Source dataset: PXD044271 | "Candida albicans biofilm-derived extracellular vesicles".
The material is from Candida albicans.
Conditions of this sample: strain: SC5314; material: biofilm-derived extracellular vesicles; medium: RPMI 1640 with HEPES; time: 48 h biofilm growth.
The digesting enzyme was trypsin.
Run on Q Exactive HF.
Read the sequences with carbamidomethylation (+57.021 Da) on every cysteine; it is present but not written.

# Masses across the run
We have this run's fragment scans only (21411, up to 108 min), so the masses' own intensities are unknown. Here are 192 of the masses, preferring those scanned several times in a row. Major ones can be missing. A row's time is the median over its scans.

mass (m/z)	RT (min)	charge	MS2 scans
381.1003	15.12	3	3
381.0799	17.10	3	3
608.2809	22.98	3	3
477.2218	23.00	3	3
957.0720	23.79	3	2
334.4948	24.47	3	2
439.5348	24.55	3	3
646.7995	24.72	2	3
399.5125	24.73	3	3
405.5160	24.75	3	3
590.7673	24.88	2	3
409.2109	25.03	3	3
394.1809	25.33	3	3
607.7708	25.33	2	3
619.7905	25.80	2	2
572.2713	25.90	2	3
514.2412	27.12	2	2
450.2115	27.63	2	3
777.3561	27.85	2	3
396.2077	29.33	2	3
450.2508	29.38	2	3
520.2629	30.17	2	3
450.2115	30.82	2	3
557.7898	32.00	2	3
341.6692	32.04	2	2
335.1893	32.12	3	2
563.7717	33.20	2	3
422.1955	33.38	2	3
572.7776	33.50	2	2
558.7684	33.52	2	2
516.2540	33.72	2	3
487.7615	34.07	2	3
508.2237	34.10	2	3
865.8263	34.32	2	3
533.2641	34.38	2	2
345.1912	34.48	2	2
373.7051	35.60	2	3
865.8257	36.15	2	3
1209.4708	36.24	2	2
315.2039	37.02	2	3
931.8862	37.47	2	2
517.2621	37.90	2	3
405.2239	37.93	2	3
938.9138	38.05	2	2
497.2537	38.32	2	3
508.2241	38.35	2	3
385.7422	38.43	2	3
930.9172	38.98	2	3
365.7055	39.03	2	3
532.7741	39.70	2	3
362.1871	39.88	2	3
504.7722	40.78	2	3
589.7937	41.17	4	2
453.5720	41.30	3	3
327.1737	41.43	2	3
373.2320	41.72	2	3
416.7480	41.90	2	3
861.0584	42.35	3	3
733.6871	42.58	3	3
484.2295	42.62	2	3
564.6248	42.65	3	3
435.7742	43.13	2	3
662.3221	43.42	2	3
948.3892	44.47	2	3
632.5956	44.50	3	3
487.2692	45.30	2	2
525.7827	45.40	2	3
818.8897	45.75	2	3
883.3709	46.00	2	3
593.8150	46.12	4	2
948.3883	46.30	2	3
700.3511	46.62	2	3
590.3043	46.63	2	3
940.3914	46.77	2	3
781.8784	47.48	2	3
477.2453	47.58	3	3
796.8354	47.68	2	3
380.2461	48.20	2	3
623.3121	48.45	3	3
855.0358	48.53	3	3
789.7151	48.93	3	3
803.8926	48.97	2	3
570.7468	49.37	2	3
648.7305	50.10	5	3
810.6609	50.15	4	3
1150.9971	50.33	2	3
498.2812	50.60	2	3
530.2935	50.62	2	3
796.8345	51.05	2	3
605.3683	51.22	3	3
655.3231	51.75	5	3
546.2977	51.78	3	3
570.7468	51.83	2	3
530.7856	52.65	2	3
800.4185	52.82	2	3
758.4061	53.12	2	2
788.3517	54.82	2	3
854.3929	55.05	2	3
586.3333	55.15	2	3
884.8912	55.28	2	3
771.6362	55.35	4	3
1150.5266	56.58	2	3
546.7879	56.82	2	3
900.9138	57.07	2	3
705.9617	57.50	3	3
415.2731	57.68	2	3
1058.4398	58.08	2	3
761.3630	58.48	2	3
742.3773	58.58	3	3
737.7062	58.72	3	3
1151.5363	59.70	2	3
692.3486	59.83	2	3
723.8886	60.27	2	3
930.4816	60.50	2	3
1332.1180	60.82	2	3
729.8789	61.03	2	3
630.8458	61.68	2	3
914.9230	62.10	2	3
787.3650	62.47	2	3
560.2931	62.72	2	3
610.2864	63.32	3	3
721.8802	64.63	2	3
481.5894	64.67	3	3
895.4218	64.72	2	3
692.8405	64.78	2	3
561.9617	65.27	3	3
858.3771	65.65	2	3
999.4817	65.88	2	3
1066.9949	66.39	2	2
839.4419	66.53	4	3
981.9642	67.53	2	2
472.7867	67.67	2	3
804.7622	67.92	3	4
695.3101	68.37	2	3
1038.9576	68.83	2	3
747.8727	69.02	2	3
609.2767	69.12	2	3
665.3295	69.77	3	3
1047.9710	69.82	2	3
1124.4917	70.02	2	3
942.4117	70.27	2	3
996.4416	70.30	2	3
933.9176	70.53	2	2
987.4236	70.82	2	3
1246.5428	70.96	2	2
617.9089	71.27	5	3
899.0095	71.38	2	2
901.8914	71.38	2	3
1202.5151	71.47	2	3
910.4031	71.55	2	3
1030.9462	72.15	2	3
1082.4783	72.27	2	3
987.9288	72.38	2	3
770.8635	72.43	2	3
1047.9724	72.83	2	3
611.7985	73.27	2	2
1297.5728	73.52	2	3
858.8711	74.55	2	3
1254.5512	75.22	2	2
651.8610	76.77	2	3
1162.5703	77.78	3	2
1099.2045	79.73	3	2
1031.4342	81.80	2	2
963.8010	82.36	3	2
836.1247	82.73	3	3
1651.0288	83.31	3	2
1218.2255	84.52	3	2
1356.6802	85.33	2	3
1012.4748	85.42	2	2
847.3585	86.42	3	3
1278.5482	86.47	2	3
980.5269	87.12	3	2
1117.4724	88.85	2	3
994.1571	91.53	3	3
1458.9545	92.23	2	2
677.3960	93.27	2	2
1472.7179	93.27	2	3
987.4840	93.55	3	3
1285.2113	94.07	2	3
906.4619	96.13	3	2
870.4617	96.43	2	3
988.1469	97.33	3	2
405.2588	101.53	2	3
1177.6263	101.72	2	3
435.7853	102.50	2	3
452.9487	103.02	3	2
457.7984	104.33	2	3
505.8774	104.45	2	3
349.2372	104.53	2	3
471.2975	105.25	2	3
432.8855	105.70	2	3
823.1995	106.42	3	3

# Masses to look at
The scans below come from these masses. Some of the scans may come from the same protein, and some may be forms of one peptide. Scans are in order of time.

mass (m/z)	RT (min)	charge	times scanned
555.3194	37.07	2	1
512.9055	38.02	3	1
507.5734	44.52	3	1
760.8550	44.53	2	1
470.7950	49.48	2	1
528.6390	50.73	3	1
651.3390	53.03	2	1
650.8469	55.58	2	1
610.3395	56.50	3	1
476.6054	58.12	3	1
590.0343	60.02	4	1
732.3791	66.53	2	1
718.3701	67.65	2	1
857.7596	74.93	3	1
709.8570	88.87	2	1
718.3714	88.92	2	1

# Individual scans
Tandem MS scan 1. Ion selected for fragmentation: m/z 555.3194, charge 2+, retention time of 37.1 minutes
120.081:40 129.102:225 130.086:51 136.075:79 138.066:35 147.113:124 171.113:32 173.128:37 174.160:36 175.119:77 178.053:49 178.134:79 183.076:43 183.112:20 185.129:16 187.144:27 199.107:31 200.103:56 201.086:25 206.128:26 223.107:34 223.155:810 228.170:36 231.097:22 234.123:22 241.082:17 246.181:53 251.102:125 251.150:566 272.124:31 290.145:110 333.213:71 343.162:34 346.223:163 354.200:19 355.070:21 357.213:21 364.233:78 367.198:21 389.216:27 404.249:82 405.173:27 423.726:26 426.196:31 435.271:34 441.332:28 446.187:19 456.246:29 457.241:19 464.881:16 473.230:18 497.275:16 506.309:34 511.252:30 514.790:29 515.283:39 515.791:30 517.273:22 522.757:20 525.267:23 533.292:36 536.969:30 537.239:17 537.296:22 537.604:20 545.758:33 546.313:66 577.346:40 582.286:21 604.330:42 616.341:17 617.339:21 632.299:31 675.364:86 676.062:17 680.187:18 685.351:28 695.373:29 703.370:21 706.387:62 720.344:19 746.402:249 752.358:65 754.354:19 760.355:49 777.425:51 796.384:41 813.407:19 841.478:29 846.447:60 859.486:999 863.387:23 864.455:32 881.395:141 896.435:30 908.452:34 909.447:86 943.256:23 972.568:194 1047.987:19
Fragment assignments: 129.102 -> y1-H2O; 130.086 -> y1-NH3; 147.113 -> y1; 183.076 -> int AE-H2O; 185.129 -> int LA; 201.086 -> int AE; 223.155 -> a2; 228.170 -> y2-H2O; 246.181 -> y2; 251.150 -> b2; 272.124 -> int AAE; 333.213 -> y3; 343.162 -> int AAAE; 346.223 -> b3-H2O; 364.233 -> b3; 389.216 -> b8 2+; 404.249 -> y4; 423.726 -> b9-H2O 2+; 435.271 -> b4; 506.309 -> b5; 515.283 -> y5-H2O; 533.292 -> y5; 546.313 -> precursor-H2O 2+; 577.346 -> b6; 604.330 -> y6; 675.364 -> y7; 706.387 -> b7; 746.402 -> y8; 777.425 -> b8; 841.478 -> y9-H2O; 846.447 -> b9-H2O; 859.486 -> y9; 864.455 -> b9; 972.568 -> y10
Peptide: HILAAAEASVK (high)
Source protein: Aldo/keto reductase family protein (FOB64_006344, A0A8H6F0N5)

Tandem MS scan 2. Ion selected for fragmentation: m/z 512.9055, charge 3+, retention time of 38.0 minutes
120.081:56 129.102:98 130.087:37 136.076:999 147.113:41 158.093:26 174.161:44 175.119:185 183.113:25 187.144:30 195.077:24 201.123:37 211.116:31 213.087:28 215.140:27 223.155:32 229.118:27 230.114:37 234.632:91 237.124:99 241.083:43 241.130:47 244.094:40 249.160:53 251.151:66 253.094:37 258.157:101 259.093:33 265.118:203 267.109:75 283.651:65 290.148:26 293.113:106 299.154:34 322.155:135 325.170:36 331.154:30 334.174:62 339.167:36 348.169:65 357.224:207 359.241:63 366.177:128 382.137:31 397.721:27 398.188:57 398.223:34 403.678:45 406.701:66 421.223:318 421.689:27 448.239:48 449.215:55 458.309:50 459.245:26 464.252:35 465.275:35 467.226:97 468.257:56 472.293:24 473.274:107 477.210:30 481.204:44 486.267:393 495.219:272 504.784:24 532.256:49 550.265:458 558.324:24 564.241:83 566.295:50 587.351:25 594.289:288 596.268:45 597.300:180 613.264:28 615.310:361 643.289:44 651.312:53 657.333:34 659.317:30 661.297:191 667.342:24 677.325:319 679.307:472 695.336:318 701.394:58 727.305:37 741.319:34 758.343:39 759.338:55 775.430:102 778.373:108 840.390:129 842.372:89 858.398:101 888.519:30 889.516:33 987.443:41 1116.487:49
Fragment assignments: 136.076 -> Y immonium; 158.093 -> y1-NH3; 175.119 -> y1; 201.123 -> a2; 211.116 -> y3 2+; 229.118 -> b2; 237.124 -> int TY-CO; 241.083 -> int EE-H2O; 253.094 -> int DH; 258.157 -> y2-CH4SO; 259.093 -> int EE; 265.118 -> int TY; 267.109 -> int HE; 293.113 -> int YE; 322.155 -> y2; 331.154 -> y5-H2O 2+; 339.167 -> b6-H2O 2+; 348.169 -> b6 2+; 357.224 -> y3-CH4SO; 366.177 -> b3; 382.137 -> int DHE; 421.223 -> y3; 421.689 -> y6 2+; 467.226 -> a4; 477.210 -> b4-H2O; 481.204 -> int DHEV; 486.267 -> y4-CH4SO; 495.219 -> b4; 532.256 -> y4-H2O; 550.265 -> y4; 566.295 -> a5; 594.289 -> b5; 615.310 -> y5-CH4SO; 661.297 -> y5-H2O; 667.342 -> a6; 677.325 -> b6-H2O; 679.307 -> y5; 695.336 -> b6; 778.373 -> y6-CH4SO; 840.390 -> b7-H2O; 842.372 -> y6; 858.398 -> b7; 987.443 -> b8; 1116.487 -> b9
Peptide: LDHEVTYEEVM[Oxidation]R (high)
Source protein: Aldo/keto reductase family protein (FOB64_006344, A0A8H6F0N5)

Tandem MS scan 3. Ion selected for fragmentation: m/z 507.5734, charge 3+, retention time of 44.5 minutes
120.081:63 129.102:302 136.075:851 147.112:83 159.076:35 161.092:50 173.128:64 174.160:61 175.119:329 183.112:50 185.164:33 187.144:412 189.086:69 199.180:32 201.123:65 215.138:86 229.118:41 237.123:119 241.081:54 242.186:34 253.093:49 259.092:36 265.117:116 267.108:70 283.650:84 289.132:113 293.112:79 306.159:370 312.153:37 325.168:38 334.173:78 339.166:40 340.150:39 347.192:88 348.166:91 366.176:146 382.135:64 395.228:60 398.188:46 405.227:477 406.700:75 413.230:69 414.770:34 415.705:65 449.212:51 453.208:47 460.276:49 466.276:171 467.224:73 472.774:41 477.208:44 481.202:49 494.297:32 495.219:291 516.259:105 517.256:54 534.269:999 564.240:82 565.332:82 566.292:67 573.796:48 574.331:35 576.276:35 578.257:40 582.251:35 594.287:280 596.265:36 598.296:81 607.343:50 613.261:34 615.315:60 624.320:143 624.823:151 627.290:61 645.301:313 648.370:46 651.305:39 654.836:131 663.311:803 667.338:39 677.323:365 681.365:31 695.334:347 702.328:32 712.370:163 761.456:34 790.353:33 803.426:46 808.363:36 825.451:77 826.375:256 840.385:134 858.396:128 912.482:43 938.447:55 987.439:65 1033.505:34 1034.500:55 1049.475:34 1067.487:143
Relative to scan 2, this peptide measures about 16.00 Da lighter. The peaks in common include scan 2's b3, b4, b5, b6, b6 2+, b7, b8 and y1. Shifted by that mass: that scan's y2 to 306.159, y3 to 405.227, y4 to 534.269, y5 to 663.311, y6 to 826.375.
Fragment assignments: 136.075 -> Y immonium; 175.119 -> y1; 201.123 -> a2; 229.118 -> b2; 237.123 -> int TY-CO; 241.081 -> int EE-H2O; 253.093 -> int DH; 259.092 -> int EE; 265.117 -> int TY; 267.108 -> int HE; 289.132 -> y2-NH3; 293.112 -> int YE; 306.159 -> y2; 339.166 -> b6-H2O 2+; 348.166 -> b6 2+; 366.176 -> b3; 382.135 -> int DHE; 405.227 -> y3; 467.224 -> a4; 477.208 -> b4-H2O; 481.202 -> int DHEV; 495.219 -> b4; 516.259 -> y4-H2O; 534.269 -> y4; 566.292 -> a5; 576.276 -> b5-H2O; 594.287 -> b5; 645.301 -> y5-H2O; 663.311 -> y5; 667.338 -> a6; 677.323 -> b6-H2O; 695.334 -> b6; 808.363 -> y6-H2O; 826.375 -> y6; 840.385 -> b7-H2O; 858.396 -> b7; 987.439 -> b8
Peptide: LDHEVTYEEVMR (high)
Source protein: Aldo/keto reductase family protein (FOB64_006344, A0A8H6F0N5)
Likely also present: TIIKESDEFIAEK, charge 3, m/z 508.27; its peaks: 147.112 -> y1; 215.138 -> b2; 347.192 -> y3; 460.276 -> y4; 607.343 -> y5; 938.447 -> y8; 1067.487 -> y9

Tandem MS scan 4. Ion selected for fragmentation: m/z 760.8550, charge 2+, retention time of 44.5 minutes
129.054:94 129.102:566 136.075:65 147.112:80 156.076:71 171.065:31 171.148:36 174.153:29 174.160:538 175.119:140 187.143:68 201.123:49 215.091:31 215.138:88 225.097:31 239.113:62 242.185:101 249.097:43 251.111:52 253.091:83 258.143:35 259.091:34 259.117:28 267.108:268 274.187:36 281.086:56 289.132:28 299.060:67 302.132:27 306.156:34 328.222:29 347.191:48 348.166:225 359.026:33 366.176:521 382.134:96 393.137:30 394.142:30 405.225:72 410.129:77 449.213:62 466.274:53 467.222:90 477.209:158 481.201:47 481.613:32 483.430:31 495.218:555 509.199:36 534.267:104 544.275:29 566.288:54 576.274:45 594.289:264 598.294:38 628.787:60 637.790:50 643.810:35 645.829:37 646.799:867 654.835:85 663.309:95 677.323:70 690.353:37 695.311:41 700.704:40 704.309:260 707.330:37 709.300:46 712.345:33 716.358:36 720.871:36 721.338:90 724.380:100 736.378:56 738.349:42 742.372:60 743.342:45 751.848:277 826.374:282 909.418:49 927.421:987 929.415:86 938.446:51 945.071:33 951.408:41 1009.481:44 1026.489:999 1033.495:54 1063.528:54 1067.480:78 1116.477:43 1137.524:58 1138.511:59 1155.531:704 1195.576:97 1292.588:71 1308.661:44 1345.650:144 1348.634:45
Same neutral mass as scan 3, at another charge and at about the same time. Shared peaks include that scan's b5, b6 2+, y1, y2, y3, y4, y5 and y6.
Fragment assignments: 136.075 -> Y immonium; 175.119 -> y1; 201.123 -> a2; 225.097 -> int DH-CO; 239.113 -> int HE-CO; 249.097 -> int HE-H2O; 253.091 -> int DH; 259.091 -> int EE; 267.108 -> int HE; 289.132 -> y2-NH3; 306.156 -> y2; 348.166 -> b6 2+; 366.176 -> b3; 382.134 -> int DHE; 405.225 -> y3; 467.222 -> a4; 477.209 -> b4-H2O; 481.201 -> int DHEV; 495.218 -> b4; 534.267 -> y4; 566.288 -> a5; 576.274 -> b5-H2O; 594.289 -> b5; 637.790 -> y10-H2O 2+; 646.799 -> y10 2+; 663.309 -> y5; 677.323 -> b6-H2O; 695.311 -> y11-H2O 2+; 704.309 -> y11 2+; 751.848 -> precursor-H2O 2+; 826.374 -> y6; 909.418 -> y7-H2O; 927.421 -> y7; 1026.489 -> y8; 1116.477 -> b9; 1137.524 -> y9-H2O; 1138.511 -> y9-NH3; 1155.531 -> y9; 1292.588 -> y10
Peptide: LDHEVTYEEVMR (high)
Source protein: Aldo/keto reductase family protein (FOB64_006344, A0A8H6F0N5)

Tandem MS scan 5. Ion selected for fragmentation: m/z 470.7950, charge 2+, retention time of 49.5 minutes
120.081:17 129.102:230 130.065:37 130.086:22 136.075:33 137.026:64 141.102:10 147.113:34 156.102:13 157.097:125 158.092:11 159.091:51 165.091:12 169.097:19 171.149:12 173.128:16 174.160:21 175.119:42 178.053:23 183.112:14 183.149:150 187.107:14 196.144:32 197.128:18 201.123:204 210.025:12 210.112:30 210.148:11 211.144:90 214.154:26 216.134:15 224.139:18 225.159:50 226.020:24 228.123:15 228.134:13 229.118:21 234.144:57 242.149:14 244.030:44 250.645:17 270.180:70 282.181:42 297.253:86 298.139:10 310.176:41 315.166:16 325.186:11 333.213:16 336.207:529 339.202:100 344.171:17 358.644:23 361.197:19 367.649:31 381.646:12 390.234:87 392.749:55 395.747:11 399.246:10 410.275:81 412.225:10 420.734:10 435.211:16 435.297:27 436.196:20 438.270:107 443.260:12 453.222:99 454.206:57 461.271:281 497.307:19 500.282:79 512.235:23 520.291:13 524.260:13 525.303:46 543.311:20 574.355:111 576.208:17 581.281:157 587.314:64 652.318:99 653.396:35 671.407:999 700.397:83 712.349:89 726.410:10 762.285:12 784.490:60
Fragment assignments: 129.102 -> a2; 130.086 -> y1-NH3; 147.113 -> y1; 157.097 -> b2; 169.097 -> int VS-H2O; 183.149 -> int IP-CO; 187.107 -> int VS; 211.144 -> int IP; 216.134 -> y2-H2O; 228.134 -> int AGV; 234.144 -> y2; 242.149 -> int IAG; 270.180 -> b3; 282.181 -> int PIA; 315.166 -> int AGVS; 333.213 -> y3; 336.207 -> y7 2+; 339.202 -> int PIAG; 390.234 -> y4; 392.749 -> y8 2+; 438.270 -> int PIAGV; 443.260 -> y5-H2O; 461.271 -> y5; 525.303 -> int PIAGVS; 574.355 -> y6; 653.396 -> y7-H2O; 671.407 -> y7; 784.490 -> y8
Peptide: GVIPIAGVSK (high)
Source protein: Aldo/keto reductase family protein (FOB64_006344, A0A8H6F0N5)

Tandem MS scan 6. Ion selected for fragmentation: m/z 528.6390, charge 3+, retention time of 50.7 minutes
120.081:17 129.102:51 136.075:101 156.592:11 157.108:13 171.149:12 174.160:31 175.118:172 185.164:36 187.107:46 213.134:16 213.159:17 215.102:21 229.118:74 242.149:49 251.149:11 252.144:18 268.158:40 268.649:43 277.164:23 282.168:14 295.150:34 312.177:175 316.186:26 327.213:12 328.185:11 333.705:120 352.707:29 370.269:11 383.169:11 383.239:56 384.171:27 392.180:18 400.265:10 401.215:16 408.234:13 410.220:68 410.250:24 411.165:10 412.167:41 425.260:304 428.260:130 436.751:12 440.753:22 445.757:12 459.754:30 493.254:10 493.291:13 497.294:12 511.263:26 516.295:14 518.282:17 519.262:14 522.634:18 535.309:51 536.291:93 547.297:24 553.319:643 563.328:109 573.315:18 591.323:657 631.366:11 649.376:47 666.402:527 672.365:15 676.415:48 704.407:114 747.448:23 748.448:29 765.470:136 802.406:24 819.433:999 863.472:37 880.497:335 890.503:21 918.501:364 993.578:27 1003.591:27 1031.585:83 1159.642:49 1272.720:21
Fragment assignments: 136.075 -> Y immonium; 156.592 -> y2 2+; 157.108 -> y1-H2O; 175.118 -> y1; 185.164 -> int VL-CO; 187.107 -> int DV-CO; 213.134 -> y3 2+; 213.159 -> int VL; 215.102 -> int DV; 229.118 -> int ID; 242.149 -> int LQ; 251.149 -> int IH; 268.649 -> y4-NH3 2+; 277.164 -> y4 2+; 295.150 -> y2-NH3; 312.177 -> y2; 327.213 -> b3; 328.185 -> int IDV; 333.705 -> y5 2+; 352.707 -> b6 2+; 383.239 -> y6 2+; 392.180 -> int YID; 400.265 -> a4; 401.215 -> b7-H2O 2+; 408.234 -> y3-NH3; 410.220 -> b7 2+; 410.250 -> b4-H2O; 425.260 -> y3; 428.260 -> b4; 440.753 -> y7 2+; 459.754 -> b8 2+; 497.294 -> y8 2+; 516.295 -> b9 2+; 522.634 -> precursor-H2O 3+; 535.309 -> y4-H2O; 536.291 -> y4-NH3; 553.319 -> y4; 563.328 -> a5; 573.315 -> b5-H2O; 591.323 -> b5; 649.376 -> y5-NH3; 666.402 -> y5; 676.415 -> a6; 704.407 -> b6; 748.448 -> y6-NH3; 765.470 -> y6; 802.406 -> b7-NH3; 819.433 -> b7; 863.472 -> y7-NH3; 880.497 -> y7; 890.503 -> a8; 918.501 -> b8; 993.578 -> y8; 1003.591 -> a9; 1031.585 -> b9; 1159.642 -> b10; 1272.720 -> b11
Peptide: RLGTYIDVLQIHR (high)
Source protein: Aldo/keto reductase family protein (FOB64_006344, A0A8H6F0N5)

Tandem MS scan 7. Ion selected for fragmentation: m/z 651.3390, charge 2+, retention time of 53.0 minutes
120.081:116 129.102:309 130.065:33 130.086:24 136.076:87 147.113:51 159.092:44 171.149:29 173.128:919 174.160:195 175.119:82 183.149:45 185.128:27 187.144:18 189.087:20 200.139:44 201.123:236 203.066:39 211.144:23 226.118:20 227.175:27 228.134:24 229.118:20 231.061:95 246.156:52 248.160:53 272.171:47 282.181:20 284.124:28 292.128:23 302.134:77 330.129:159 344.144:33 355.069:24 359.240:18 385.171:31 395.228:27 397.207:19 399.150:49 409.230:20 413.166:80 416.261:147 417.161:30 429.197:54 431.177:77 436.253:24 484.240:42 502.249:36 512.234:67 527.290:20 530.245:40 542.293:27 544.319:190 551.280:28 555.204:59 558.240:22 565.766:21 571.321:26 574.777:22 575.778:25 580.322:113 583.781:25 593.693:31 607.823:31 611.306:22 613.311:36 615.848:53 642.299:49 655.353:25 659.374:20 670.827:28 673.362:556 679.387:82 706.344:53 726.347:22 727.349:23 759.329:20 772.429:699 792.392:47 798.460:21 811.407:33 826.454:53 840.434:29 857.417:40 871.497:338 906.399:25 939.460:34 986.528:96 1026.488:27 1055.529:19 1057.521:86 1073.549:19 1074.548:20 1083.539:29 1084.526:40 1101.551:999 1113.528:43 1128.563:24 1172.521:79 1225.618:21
Fragment assignments: 173.128 -> a2; 175.119 -> y1; 185.128 -> int LA; 201.123 -> b2; 203.066 -> int N[Deamidated]D-CO; 229.118 -> int LN[Deamidated]; 231.061 -> int N[Deamidated]D; 246.156 -> y2; 330.129 -> int N[Deamidated]DV; 344.144 -> int LN[Deamidated]D; 359.240 -> y3; 413.166 -> b4-H2O; 416.261 -> y4; 429.197 -> int N[Deamidated]DVV; 431.177 -> b4; 436.253 -> y8 2+; 502.249 -> a5; 512.234 -> b5-H2O; 527.290 -> y5-NH3; 530.245 -> b5; 544.319 -> y5; 551.280 -> y10 2+; 607.823 -> y11 2+; 611.306 -> b6-H2O; 655.353 -> y6-H2O; 673.362 -> y6; 772.429 -> y7; 871.497 -> y8; 986.528 -> y9; 1083.539 -> y10-H2O; 1084.526 -> y10-NH3; 1101.551 -> y10
Peptide: SLN[Deamidated]DVVEQGLAR (high)
Source protein: Aldo/keto reductase family protein (FOB64_006344, A0A8H6F0N5)

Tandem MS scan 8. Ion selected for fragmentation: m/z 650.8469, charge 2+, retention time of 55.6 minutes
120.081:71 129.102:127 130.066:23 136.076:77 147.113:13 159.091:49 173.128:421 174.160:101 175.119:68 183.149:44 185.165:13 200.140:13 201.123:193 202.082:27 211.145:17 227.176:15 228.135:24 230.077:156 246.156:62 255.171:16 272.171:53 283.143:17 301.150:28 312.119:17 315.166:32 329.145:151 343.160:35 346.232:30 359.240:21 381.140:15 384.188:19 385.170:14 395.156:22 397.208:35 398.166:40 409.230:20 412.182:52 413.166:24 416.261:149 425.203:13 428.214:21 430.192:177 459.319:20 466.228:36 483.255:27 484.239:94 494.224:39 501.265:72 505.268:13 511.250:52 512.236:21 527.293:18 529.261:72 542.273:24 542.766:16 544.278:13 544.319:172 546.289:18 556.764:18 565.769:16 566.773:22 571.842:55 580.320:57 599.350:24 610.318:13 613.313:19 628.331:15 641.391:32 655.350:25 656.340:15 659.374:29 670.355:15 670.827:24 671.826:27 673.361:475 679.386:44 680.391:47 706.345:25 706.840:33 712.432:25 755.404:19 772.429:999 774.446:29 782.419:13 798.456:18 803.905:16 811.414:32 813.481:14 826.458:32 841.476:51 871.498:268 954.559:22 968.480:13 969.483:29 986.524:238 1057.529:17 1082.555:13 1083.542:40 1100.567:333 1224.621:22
Relative to scan 7, the neutral mass is about 0.98 Da lighter. Shared peaks include scan 7's y2, y3, y4, y5, y6, y7, y8 and y9. Shifted by that mass: that scan's b4 to 430.192, b5 to 529.261, y10 to 1100.567.
Fragment assignments: 173.128 -> a2; 175.119 -> y1; 200.140 -> int LN-CO; 201.123 -> b2; 202.082 -> int ND-CO; 228.135 -> int LN; 230.077 -> int ND; 246.156 -> y2; 315.166 -> b3; 329.145 -> int NDV; 343.160 -> int LND; 359.240 -> y3; 412.182 -> b4-H2O; 413.166 -> b4-NH3; 416.261 -> y4; 428.214 -> int NDVV; 430.192 -> b4; 501.265 -> a5; 511.250 -> b5-H2O; 512.236 -> b5-NH3; 527.293 -> y5-NH3; 529.261 -> b5; 542.273 -> y10-NH3 2+; 544.319 -> y5; 610.318 -> b6-H2O; 628.331 -> b6; 655.350 -> y6-H2O; 656.340 -> y6-NH3; 673.361 -> y6; 755.404 -> y7-NH3; 772.429 -> y7; 871.498 -> y8; 986.524 -> y9; 1082.555 -> y10-H2O; 1083.542 -> y10-NH3; 1100.567 -> y10
Peptide: SLNDVVEQGLAR (high)
Source protein: Aldo/keto reductase family protein (FOB64_006344, A0A8H6F0N5)

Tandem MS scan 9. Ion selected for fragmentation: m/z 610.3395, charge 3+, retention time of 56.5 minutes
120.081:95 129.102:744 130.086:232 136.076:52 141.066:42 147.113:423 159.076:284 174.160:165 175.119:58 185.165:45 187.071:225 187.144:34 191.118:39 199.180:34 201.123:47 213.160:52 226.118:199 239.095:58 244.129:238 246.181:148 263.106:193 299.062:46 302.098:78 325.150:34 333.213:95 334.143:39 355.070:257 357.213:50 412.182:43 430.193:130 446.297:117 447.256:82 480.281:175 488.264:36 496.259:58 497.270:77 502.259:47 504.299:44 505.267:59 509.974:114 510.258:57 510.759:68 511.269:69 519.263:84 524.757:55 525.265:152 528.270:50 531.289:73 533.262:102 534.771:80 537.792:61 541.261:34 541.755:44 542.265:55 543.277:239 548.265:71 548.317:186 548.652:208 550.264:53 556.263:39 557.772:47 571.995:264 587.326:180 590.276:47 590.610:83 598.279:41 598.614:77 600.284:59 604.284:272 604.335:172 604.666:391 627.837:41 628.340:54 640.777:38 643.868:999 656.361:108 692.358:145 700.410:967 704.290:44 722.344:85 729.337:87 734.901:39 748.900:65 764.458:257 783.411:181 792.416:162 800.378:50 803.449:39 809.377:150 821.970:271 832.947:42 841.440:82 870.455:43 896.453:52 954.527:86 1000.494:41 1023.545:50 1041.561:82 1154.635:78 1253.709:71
Fragment assignments: 129.102 -> y1-H2O; 130.086 -> y1-NH3; 147.113 -> y1; 159.076 -> a2; 185.165 -> int IV-CO; 187.071 -> b2; 201.123 -> int LS; 213.160 -> int IV; 244.129 -> int DK; 246.181 -> y2; 302.098 -> b3; 333.213 -> y3; 357.213 -> int DKI; 412.182 -> b4-H2O; 430.193 -> b4; 446.297 -> y4; 480.281 -> y8 2+; 505.267 -> b9-NH3 2+; 509.974 -> y13 3+; 525.265 -> b5-H2O; 537.792 -> y9 2+; 543.277 -> b5; 548.317 -> y14 3+; 548.652 -> y14 3+ 13C; 571.995 -> y15 3+; 587.326 -> y10 2+; 604.335 -> precursor-H2O 3+; 604.666 -> precursor-NH3 3+; 627.837 -> b11 2+; 628.340 -> b11 2+ 13C; 643.868 -> y11 2+; 656.361 -> b6; 692.358 -> b12 2+; 700.410 -> y12 2+; 748.900 -> b13 2+; 764.458 -> y13 2+; 783.411 -> b14-H2O 2+; 792.416 -> b14 2+; 803.449 -> y7; 821.970 -> y14 2+; 832.947 -> b15-H2O 2+; 870.455 -> b8
Peptide: DADKIIVDRVEELSVK (high)
Source protein: Aldo/keto reductase family protein (FOB64_006344, A0A8H6F0N5)

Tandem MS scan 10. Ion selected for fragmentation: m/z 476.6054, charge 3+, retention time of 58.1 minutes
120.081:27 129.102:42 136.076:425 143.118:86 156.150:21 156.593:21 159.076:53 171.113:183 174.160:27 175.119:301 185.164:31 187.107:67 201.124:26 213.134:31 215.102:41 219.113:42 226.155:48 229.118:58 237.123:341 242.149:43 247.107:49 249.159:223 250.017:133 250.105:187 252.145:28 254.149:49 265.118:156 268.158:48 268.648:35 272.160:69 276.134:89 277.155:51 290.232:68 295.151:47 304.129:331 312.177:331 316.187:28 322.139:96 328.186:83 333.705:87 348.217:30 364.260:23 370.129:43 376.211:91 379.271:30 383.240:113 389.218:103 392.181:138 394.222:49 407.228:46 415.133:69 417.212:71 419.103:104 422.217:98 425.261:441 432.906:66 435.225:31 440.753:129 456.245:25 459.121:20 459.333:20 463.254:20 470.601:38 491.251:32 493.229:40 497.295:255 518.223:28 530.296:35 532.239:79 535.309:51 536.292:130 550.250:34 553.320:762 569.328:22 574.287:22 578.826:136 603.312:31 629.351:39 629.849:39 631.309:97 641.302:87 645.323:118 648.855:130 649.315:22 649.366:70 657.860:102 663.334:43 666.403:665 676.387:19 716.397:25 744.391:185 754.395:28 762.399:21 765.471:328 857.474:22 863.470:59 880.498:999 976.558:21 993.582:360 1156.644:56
Against scan 6, this peptide measures about 156.10 Da lighter. The peaks in common include scan 6's y5, y5 2+, y6, y6 2+, y7, y7 2+, y8 and y8 2+. Moved by the same mass: that scan's b3 to 171.113 (b2 here), b4 to 272.160 (b3 here), b5 to 435.225 (b4 here), b7 to 663.334 (b6 here), b8 to 762.399 (b7 here).
Fragment assignments: 136.076 -> Y immonium; 143.118 -> a2; 156.593 -> y2 2+; 159.076 -> int GT; 171.113 -> b2; 175.119 -> y1; 187.107 -> int DV-CO; 201.124 -> int ID-CO; 213.134 -> y3 2+; 215.102 -> int DV; 229.118 -> int ID; 237.123 -> int TY-CO; 242.149 -> int LQ; 247.107 -> int TY-H2O; 249.159 -> int YI-CO; 254.149 -> b3-H2O; 265.118 -> int TY; 268.648 -> y4-NH3 2+; 272.160 -> b3; 277.155 -> int YI; 295.151 -> y2-NH3; 304.129 -> int GTY-H2O; 312.177 -> y2; 322.139 -> int GTY; 328.186 -> int IDV; 333.705 -> y5 2+; 383.240 -> y6 2+; 392.181 -> int YID; 407.228 -> a4; 417.212 -> b4-H2O; 425.261 -> y3; 435.225 -> b4; 440.753 -> y7 2+; 456.245 -> int DVLQ; 470.601 -> precursor-H2O 3+; 491.251 -> int YIDV; 493.229 -> int TYID; 497.295 -> y8 2+; 530.296 -> b5-H2O; 535.309 -> y4-H2O; 536.292 -> y4-NH3; 553.320 -> y4; 578.826 -> y9 2+; 629.351 -> y10 2+; 629.849 -> y10 2+ 13C; 645.323 -> b6-H2O; 648.855 -> y11-H2O 2+; 657.860 -> y11 2+; 663.334 -> b6; 666.403 -> y5; 744.391 -> b7-H2O; 762.399 -> b7; 765.471 -> y6; 857.474 -> b8-H2O; 863.470 -> y7-NH3; 880.498 -> y7; 976.558 -> y8-NH3; 993.582 -> y8; 1156.644 -> y9
Peptide: LGTYIDVLQIHR (high)
Source protein: Aldo/keto reductase family protein (FOB64_006344, A0A8H6F0N5)

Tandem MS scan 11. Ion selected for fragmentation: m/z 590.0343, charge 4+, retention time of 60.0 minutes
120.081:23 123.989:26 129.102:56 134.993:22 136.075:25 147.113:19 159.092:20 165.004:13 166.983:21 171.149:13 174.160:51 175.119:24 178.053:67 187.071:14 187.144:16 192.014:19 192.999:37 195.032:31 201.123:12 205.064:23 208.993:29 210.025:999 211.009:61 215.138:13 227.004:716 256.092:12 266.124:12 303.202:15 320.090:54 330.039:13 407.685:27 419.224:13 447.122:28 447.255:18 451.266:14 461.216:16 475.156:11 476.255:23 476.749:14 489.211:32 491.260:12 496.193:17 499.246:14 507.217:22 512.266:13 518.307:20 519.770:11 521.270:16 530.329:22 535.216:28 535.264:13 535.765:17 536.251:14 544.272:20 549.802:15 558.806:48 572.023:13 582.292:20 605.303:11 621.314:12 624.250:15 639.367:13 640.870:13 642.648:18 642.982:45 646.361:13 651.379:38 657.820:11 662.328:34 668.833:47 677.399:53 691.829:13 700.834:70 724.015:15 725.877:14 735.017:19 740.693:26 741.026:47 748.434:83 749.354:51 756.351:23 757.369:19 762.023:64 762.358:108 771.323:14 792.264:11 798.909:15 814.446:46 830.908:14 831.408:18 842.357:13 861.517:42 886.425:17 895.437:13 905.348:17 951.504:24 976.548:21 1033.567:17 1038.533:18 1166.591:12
Fragment assignments: 120.081 -> F immonium; 136.075 -> Y immonium; 159.092 -> W immonium; 175.119 -> y1; 187.071 -> b2; 451.266 -> y3; 476.255 -> y7 2+; 519.770 -> y8 2+; 642.648 -> y15 3+; 642.982 -> y15 3+ 13C; 651.379 -> y5; 668.833 -> y11-CH4SO 2+; 691.829 -> y11-H2O 2+; 700.834 -> y11 2+; 757.369 -> y12 2+; 762.023 -> y18 3+; 762.358 -> y18 3+ 13C; 798.909 -> y13-CH4SO 2+; 814.446 -> y6; 830.908 -> y13 2+; 831.408 -> y13 2+ 13C; 842.357 -> b7; 886.425 -> y14-NH3 2+; 951.504 -> y7; 1038.533 -> y8; 1166.591 -> y9
Peptide: AN[Deamidated]GWHQFISM[Oxidation]QSHYSLLYR as its M+2 isotope (fairly high)
Source protein: Aldo/keto reductase family protein (FOB64_006344, A0A8H6F0N5)

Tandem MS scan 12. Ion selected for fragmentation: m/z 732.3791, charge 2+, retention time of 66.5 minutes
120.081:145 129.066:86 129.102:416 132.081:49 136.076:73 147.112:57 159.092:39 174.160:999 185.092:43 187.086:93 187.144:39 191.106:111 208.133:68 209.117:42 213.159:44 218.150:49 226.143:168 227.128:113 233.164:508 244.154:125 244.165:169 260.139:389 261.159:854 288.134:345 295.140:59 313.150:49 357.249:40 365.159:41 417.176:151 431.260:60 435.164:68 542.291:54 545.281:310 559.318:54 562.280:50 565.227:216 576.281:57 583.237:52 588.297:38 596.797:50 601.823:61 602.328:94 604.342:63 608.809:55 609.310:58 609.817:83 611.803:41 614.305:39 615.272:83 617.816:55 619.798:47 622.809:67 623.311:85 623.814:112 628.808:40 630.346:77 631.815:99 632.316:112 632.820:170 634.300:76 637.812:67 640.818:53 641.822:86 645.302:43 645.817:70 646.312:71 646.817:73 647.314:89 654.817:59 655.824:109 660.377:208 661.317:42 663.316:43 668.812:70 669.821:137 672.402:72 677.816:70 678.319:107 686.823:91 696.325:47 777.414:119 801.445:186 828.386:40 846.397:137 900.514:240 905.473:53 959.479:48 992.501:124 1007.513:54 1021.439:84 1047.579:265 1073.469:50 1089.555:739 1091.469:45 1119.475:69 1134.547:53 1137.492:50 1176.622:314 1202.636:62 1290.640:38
Fragment assignments: 120.081 -> F immonium; 129.102 -> y1-H2O; 147.112 -> y1; 159.092 -> W immonium; 218.150 -> y2; 260.139 -> a2; 288.134 -> b2; 417.176 -> b3; 431.260 -> y4; 542.291 -> y5-NH3; 559.318 -> y5; 645.302 -> b5-H2O; 663.316 -> b5; 672.402 -> y6; 801.445 -> y7; 900.514 -> y8; 1047.579 -> y9; 1176.622 -> y10
Peptide: TWEFVELQNVAK (high)
Source protein: Aldo/keto reductase family protein (FOB64_006344, A0A8H6F0N5)
Likely also present: LFIPSQFGTDIPK, charge 2, m/z 731.90; its peaks: 244.165 -> y2; 261.159 -> b2; 357.249 -> y3; 630.346 -> y6; 777.414 -> y7; 905.473 -> y8; 992.501 -> y9; 1089.555 -> y10; 1202.636 -> y11

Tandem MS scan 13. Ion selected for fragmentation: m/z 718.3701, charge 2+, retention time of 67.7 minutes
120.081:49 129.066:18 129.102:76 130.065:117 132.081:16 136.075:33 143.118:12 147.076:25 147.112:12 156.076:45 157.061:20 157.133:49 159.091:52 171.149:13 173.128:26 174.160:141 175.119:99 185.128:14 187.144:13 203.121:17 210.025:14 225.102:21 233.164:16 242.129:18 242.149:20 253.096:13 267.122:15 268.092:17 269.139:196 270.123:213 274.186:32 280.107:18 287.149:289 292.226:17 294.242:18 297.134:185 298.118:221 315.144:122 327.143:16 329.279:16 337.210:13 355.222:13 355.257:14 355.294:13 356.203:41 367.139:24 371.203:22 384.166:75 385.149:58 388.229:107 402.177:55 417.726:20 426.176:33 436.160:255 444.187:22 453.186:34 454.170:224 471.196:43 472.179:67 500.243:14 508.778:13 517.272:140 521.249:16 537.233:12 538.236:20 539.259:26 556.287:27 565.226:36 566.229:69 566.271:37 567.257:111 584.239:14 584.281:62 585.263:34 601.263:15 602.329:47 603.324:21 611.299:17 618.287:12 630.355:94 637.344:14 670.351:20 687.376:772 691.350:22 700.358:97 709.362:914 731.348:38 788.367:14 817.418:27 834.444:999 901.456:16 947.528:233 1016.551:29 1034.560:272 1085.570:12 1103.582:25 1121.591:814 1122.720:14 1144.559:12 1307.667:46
Fragment assignments: 120.081 -> F immonium; 159.091 -> W immonium; 175.119 -> y1; 274.186 -> y2; 287.149 -> a2; 297.134 -> b2-H2O; 298.118 -> b2-NH3; 315.144 -> b2; 371.203 -> y3-NH3; 384.166 -> b3-H2O; 385.149 -> b3-NH3; 388.229 -> y3; 402.177 -> b3; 417.726 -> y7 2+; 471.196 -> b4-H2O; 472.179 -> b4-NH3; 500.243 -> y4-NH3; 508.778 -> y9-H2O 2+; 517.272 -> y4; 584.281 -> b5-H2O; 585.263 -> b5-NH3; 630.355 -> y5; 670.351 -> y6-NH3; 687.376 -> y6; 709.362 -> precursor-H2O 2+; 731.348 -> b6-H2O; 788.367 -> b7-H2O; 817.418 -> y7-NH3; 834.444 -> y7; 901.456 -> b8-H2O; 947.528 -> y8; 1016.551 -> y9-H2O; 1034.560 -> y9; 1103.582 -> y10-H2O; 1121.591 -> y10; 1307.667 -> y11
Peptide: QWSSLFGLENVR (high)
Source protein: Aldo/keto reductase family protein (FOB64_006344, A0A8H6F0N5)

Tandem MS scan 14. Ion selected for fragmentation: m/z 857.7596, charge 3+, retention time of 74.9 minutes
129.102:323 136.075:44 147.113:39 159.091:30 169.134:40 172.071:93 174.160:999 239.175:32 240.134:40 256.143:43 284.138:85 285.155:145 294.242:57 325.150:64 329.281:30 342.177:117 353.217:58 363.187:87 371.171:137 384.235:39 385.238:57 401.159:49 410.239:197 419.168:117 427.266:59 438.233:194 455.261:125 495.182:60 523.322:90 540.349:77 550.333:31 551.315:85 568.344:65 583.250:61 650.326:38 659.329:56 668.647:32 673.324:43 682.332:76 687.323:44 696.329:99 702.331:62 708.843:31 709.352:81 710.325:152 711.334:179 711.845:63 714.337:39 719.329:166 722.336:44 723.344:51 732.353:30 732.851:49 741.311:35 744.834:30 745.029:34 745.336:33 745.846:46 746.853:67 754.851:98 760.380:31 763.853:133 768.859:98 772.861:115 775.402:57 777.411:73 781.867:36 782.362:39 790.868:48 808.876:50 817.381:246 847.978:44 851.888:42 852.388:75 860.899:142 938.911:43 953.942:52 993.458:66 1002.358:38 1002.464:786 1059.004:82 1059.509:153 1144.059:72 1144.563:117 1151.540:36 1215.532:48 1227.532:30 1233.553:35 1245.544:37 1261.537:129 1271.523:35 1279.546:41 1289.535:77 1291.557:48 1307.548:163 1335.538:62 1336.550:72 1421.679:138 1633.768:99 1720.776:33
Fragment assignments: 129.102 -> y1-H2O; 147.113 -> y1; 159.091 -> W immonium; 172.071 -> b2; 285.155 -> b3; 325.150 -> b4-NH3; 342.177 -> b4; 363.187 -> y3; 371.171 -> int PWS; 427.266 -> a5; 438.233 -> b5-NH3; 455.261 -> b5; 540.349 -> a6; 550.333 -> b6-H2O; 551.315 -> b6-NH3; 568.344 -> b6; 583.250 -> int PWSPN[Deamidated]; 722.336 -> y6; 768.859 -> y14 2+; 808.876 -> y15-NH3 2+; 817.381 -> y15 2+; 851.888 -> y16-H2O 2+; 852.388 -> y16-NH3 2+; 860.899 -> y16 2+; 953.942 -> y17 2+; 993.458 -> y18-H2O 2+; 1002.464 -> y18 2+; 1059.004 -> y19 2+; 1059.509 -> y19 2+ 13C; 1144.059 -> y21 2+; 1144.563 -> y21 2+ 13C; 1151.540 -> y9; 1421.679 -> y13; 1633.768 -> y15; 1720.776 -> y16
Peptide: NGIGLIPWSPN[Deamidated]GGGVLCRPFDSEK (high)
Source protein: Aldo/keto reductase family protein (FOB64_006344, A0A8H6F0N5)

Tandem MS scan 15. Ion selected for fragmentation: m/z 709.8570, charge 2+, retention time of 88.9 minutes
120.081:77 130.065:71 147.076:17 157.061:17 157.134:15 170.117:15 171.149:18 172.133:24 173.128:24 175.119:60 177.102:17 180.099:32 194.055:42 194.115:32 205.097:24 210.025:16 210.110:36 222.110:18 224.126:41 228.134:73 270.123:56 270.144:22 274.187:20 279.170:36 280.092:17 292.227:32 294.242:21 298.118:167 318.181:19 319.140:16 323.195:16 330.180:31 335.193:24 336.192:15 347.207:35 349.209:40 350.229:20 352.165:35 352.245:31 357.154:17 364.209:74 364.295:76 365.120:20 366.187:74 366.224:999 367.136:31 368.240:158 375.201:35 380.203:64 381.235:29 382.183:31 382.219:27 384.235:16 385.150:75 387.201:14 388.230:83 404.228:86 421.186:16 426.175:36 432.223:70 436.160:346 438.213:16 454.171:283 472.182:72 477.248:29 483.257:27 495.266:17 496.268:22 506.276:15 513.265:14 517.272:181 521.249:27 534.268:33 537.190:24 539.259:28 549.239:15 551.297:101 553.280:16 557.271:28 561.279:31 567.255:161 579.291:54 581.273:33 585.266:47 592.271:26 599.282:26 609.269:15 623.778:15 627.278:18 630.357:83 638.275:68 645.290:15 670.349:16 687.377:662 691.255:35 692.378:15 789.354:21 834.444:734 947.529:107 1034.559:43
Against scan 13, this peptide measures about 17.03 Da lighter. Recurring here: scan 13's y2, y3, y4, y5, y6, y7, y8 and y9. Shifted by that mass: scan 13's b2 to 298.118, b3 to 385.150.
Fragment assignments: 120.081 -> F immonium; 175.119 -> y1; 177.102 -> int FG-CO; 205.097 -> int FG; 270.123 -> a2; 274.187 -> y2; 298.118 -> b2; 318.181 -> int LFG; 357.154 -> a3; 367.136 -> b3-H2O; 385.150 -> b3; 388.230 -> y3; 454.171 -> b4-H2O; 472.182 -> b4; 517.272 -> y4; 557.271 -> a5; 567.255 -> b5-H2O; 585.266 -> b5; 630.357 -> y5; 670.349 -> y6-NH3; 687.377 -> y6; 789.354 -> b7; 834.444 -> y7; 947.529 -> y8; 1034.559 -> y9
Peptide: [Gln->pyro-Glu]-QWSSLFGLENVR (high)
Source protein: Aldo/keto reductase family protein (FOB64_006344, A0A8H6F0N5)

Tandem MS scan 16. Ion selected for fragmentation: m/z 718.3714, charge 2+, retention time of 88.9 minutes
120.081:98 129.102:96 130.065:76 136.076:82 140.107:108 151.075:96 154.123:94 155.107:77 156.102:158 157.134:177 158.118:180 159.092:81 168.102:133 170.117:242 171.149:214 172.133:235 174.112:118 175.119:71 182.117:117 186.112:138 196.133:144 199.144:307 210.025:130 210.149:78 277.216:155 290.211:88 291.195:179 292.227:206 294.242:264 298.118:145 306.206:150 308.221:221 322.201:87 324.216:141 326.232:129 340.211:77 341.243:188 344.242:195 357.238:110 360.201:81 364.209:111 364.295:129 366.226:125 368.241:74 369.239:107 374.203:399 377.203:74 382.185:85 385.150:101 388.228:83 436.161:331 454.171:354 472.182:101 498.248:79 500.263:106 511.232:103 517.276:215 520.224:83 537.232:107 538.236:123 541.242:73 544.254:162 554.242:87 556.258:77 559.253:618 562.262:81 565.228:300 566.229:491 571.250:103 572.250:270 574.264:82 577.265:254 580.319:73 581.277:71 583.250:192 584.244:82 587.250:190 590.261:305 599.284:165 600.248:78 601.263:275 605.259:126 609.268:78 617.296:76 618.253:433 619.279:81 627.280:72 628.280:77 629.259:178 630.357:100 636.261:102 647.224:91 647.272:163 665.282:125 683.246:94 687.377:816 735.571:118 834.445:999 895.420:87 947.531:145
The same precursor as scan 13, but 21 min later. Shared peaks include that scan's y1, y3, y4, y5, y6, y7 and y8.
Fragment assignments: 120.081 -> F immonium; 159.092 -> W immonium; 175.119 -> y1; 298.118 -> b2-NH3; 385.150 -> b3-NH3; 388.228 -> y3; 472.182 -> b4-NH3; 517.276 -> y4; 630.357 -> y5; 687.377 -> y6; 834.445 -> y7; 947.531 -> y8
Peptide: QWSSLFGLENVR (high)
Source protein: Aldo/keto reductase family protein (FOB64_006344, A0A8H6F0N5)

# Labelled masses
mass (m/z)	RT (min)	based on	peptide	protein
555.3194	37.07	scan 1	HILAAAEASVK	Aldo/keto reductase family protein (A0A8H6F0N5)
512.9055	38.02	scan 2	LDHEVTYEEVM[Oxidation]R	Aldo/keto reductase family protein (A0A8H6F0N5)
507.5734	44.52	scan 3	LDHEVTYEEVMR	Aldo/keto reductase family protein (A0A8H6F0N5)
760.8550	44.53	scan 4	LDHEVTYEEVMR	Aldo/keto reductase family protein (A0A8H6F0N5)
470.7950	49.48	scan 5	GVIPIAGVSK	Aldo/keto reductase family protein (A0A8H6F0N5)
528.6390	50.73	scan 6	RLGTYIDVLQIHR	Aldo/keto reductase family protein (A0A8H6F0N5)
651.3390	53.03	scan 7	SLN[Deamidated]DVVEQGLAR	Aldo/keto reductase family protein (A0A8H6F0N5)
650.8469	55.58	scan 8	SLNDVVEQGLAR	Aldo/keto reductase family protein (A0A8H6F0N5)
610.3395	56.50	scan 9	DADKIIVDRVEELSVK	Aldo/keto reductase family protein (A0A8H6F0N5)
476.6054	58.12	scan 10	LGTYIDVLQIHR	Aldo/keto reductase family protein (A0A8H6F0N5)
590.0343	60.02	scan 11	AN[Deamidated]GWHQFISM[Oxidation]QSHYSLLYR as its M+2 isotope	Aldo/keto reductase family protein (A0A8H6F0N5)
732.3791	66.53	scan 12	TWEFVELQNVAK	Aldo/keto reductase family protein (A0A8H6F0N5)
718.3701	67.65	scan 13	QWSSLFGLENVR	Aldo/keto reductase family protein (A0A8H6F0N5)
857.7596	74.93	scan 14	NGIGLIPWSPN[Deamidated]GGGVLCRPFDSEK	Aldo/keto reductase family protein (A0A8H6F0N5)
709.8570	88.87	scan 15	[Gln->pyro-Glu]-QWSSLFGLENVR	Aldo/keto reductase family protein (A0A8H6F0N5)
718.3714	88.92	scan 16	QWSSLFGLENVR	Aldo/keto reductase family protein (A0A8H6F0N5)

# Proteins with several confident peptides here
- Scans 1, 2, 3, 4, 5, 6, 7, 8, 9, 10, 11, 12, 13, 14, 15 and 16: 11 peptides of Aldo/keto reductase family protein (FOB64_006344, A0A8H6F0N5). These scans cover residues 123-170, 179-209, 222-245, 254-281 and 298-307 of its 344 residues.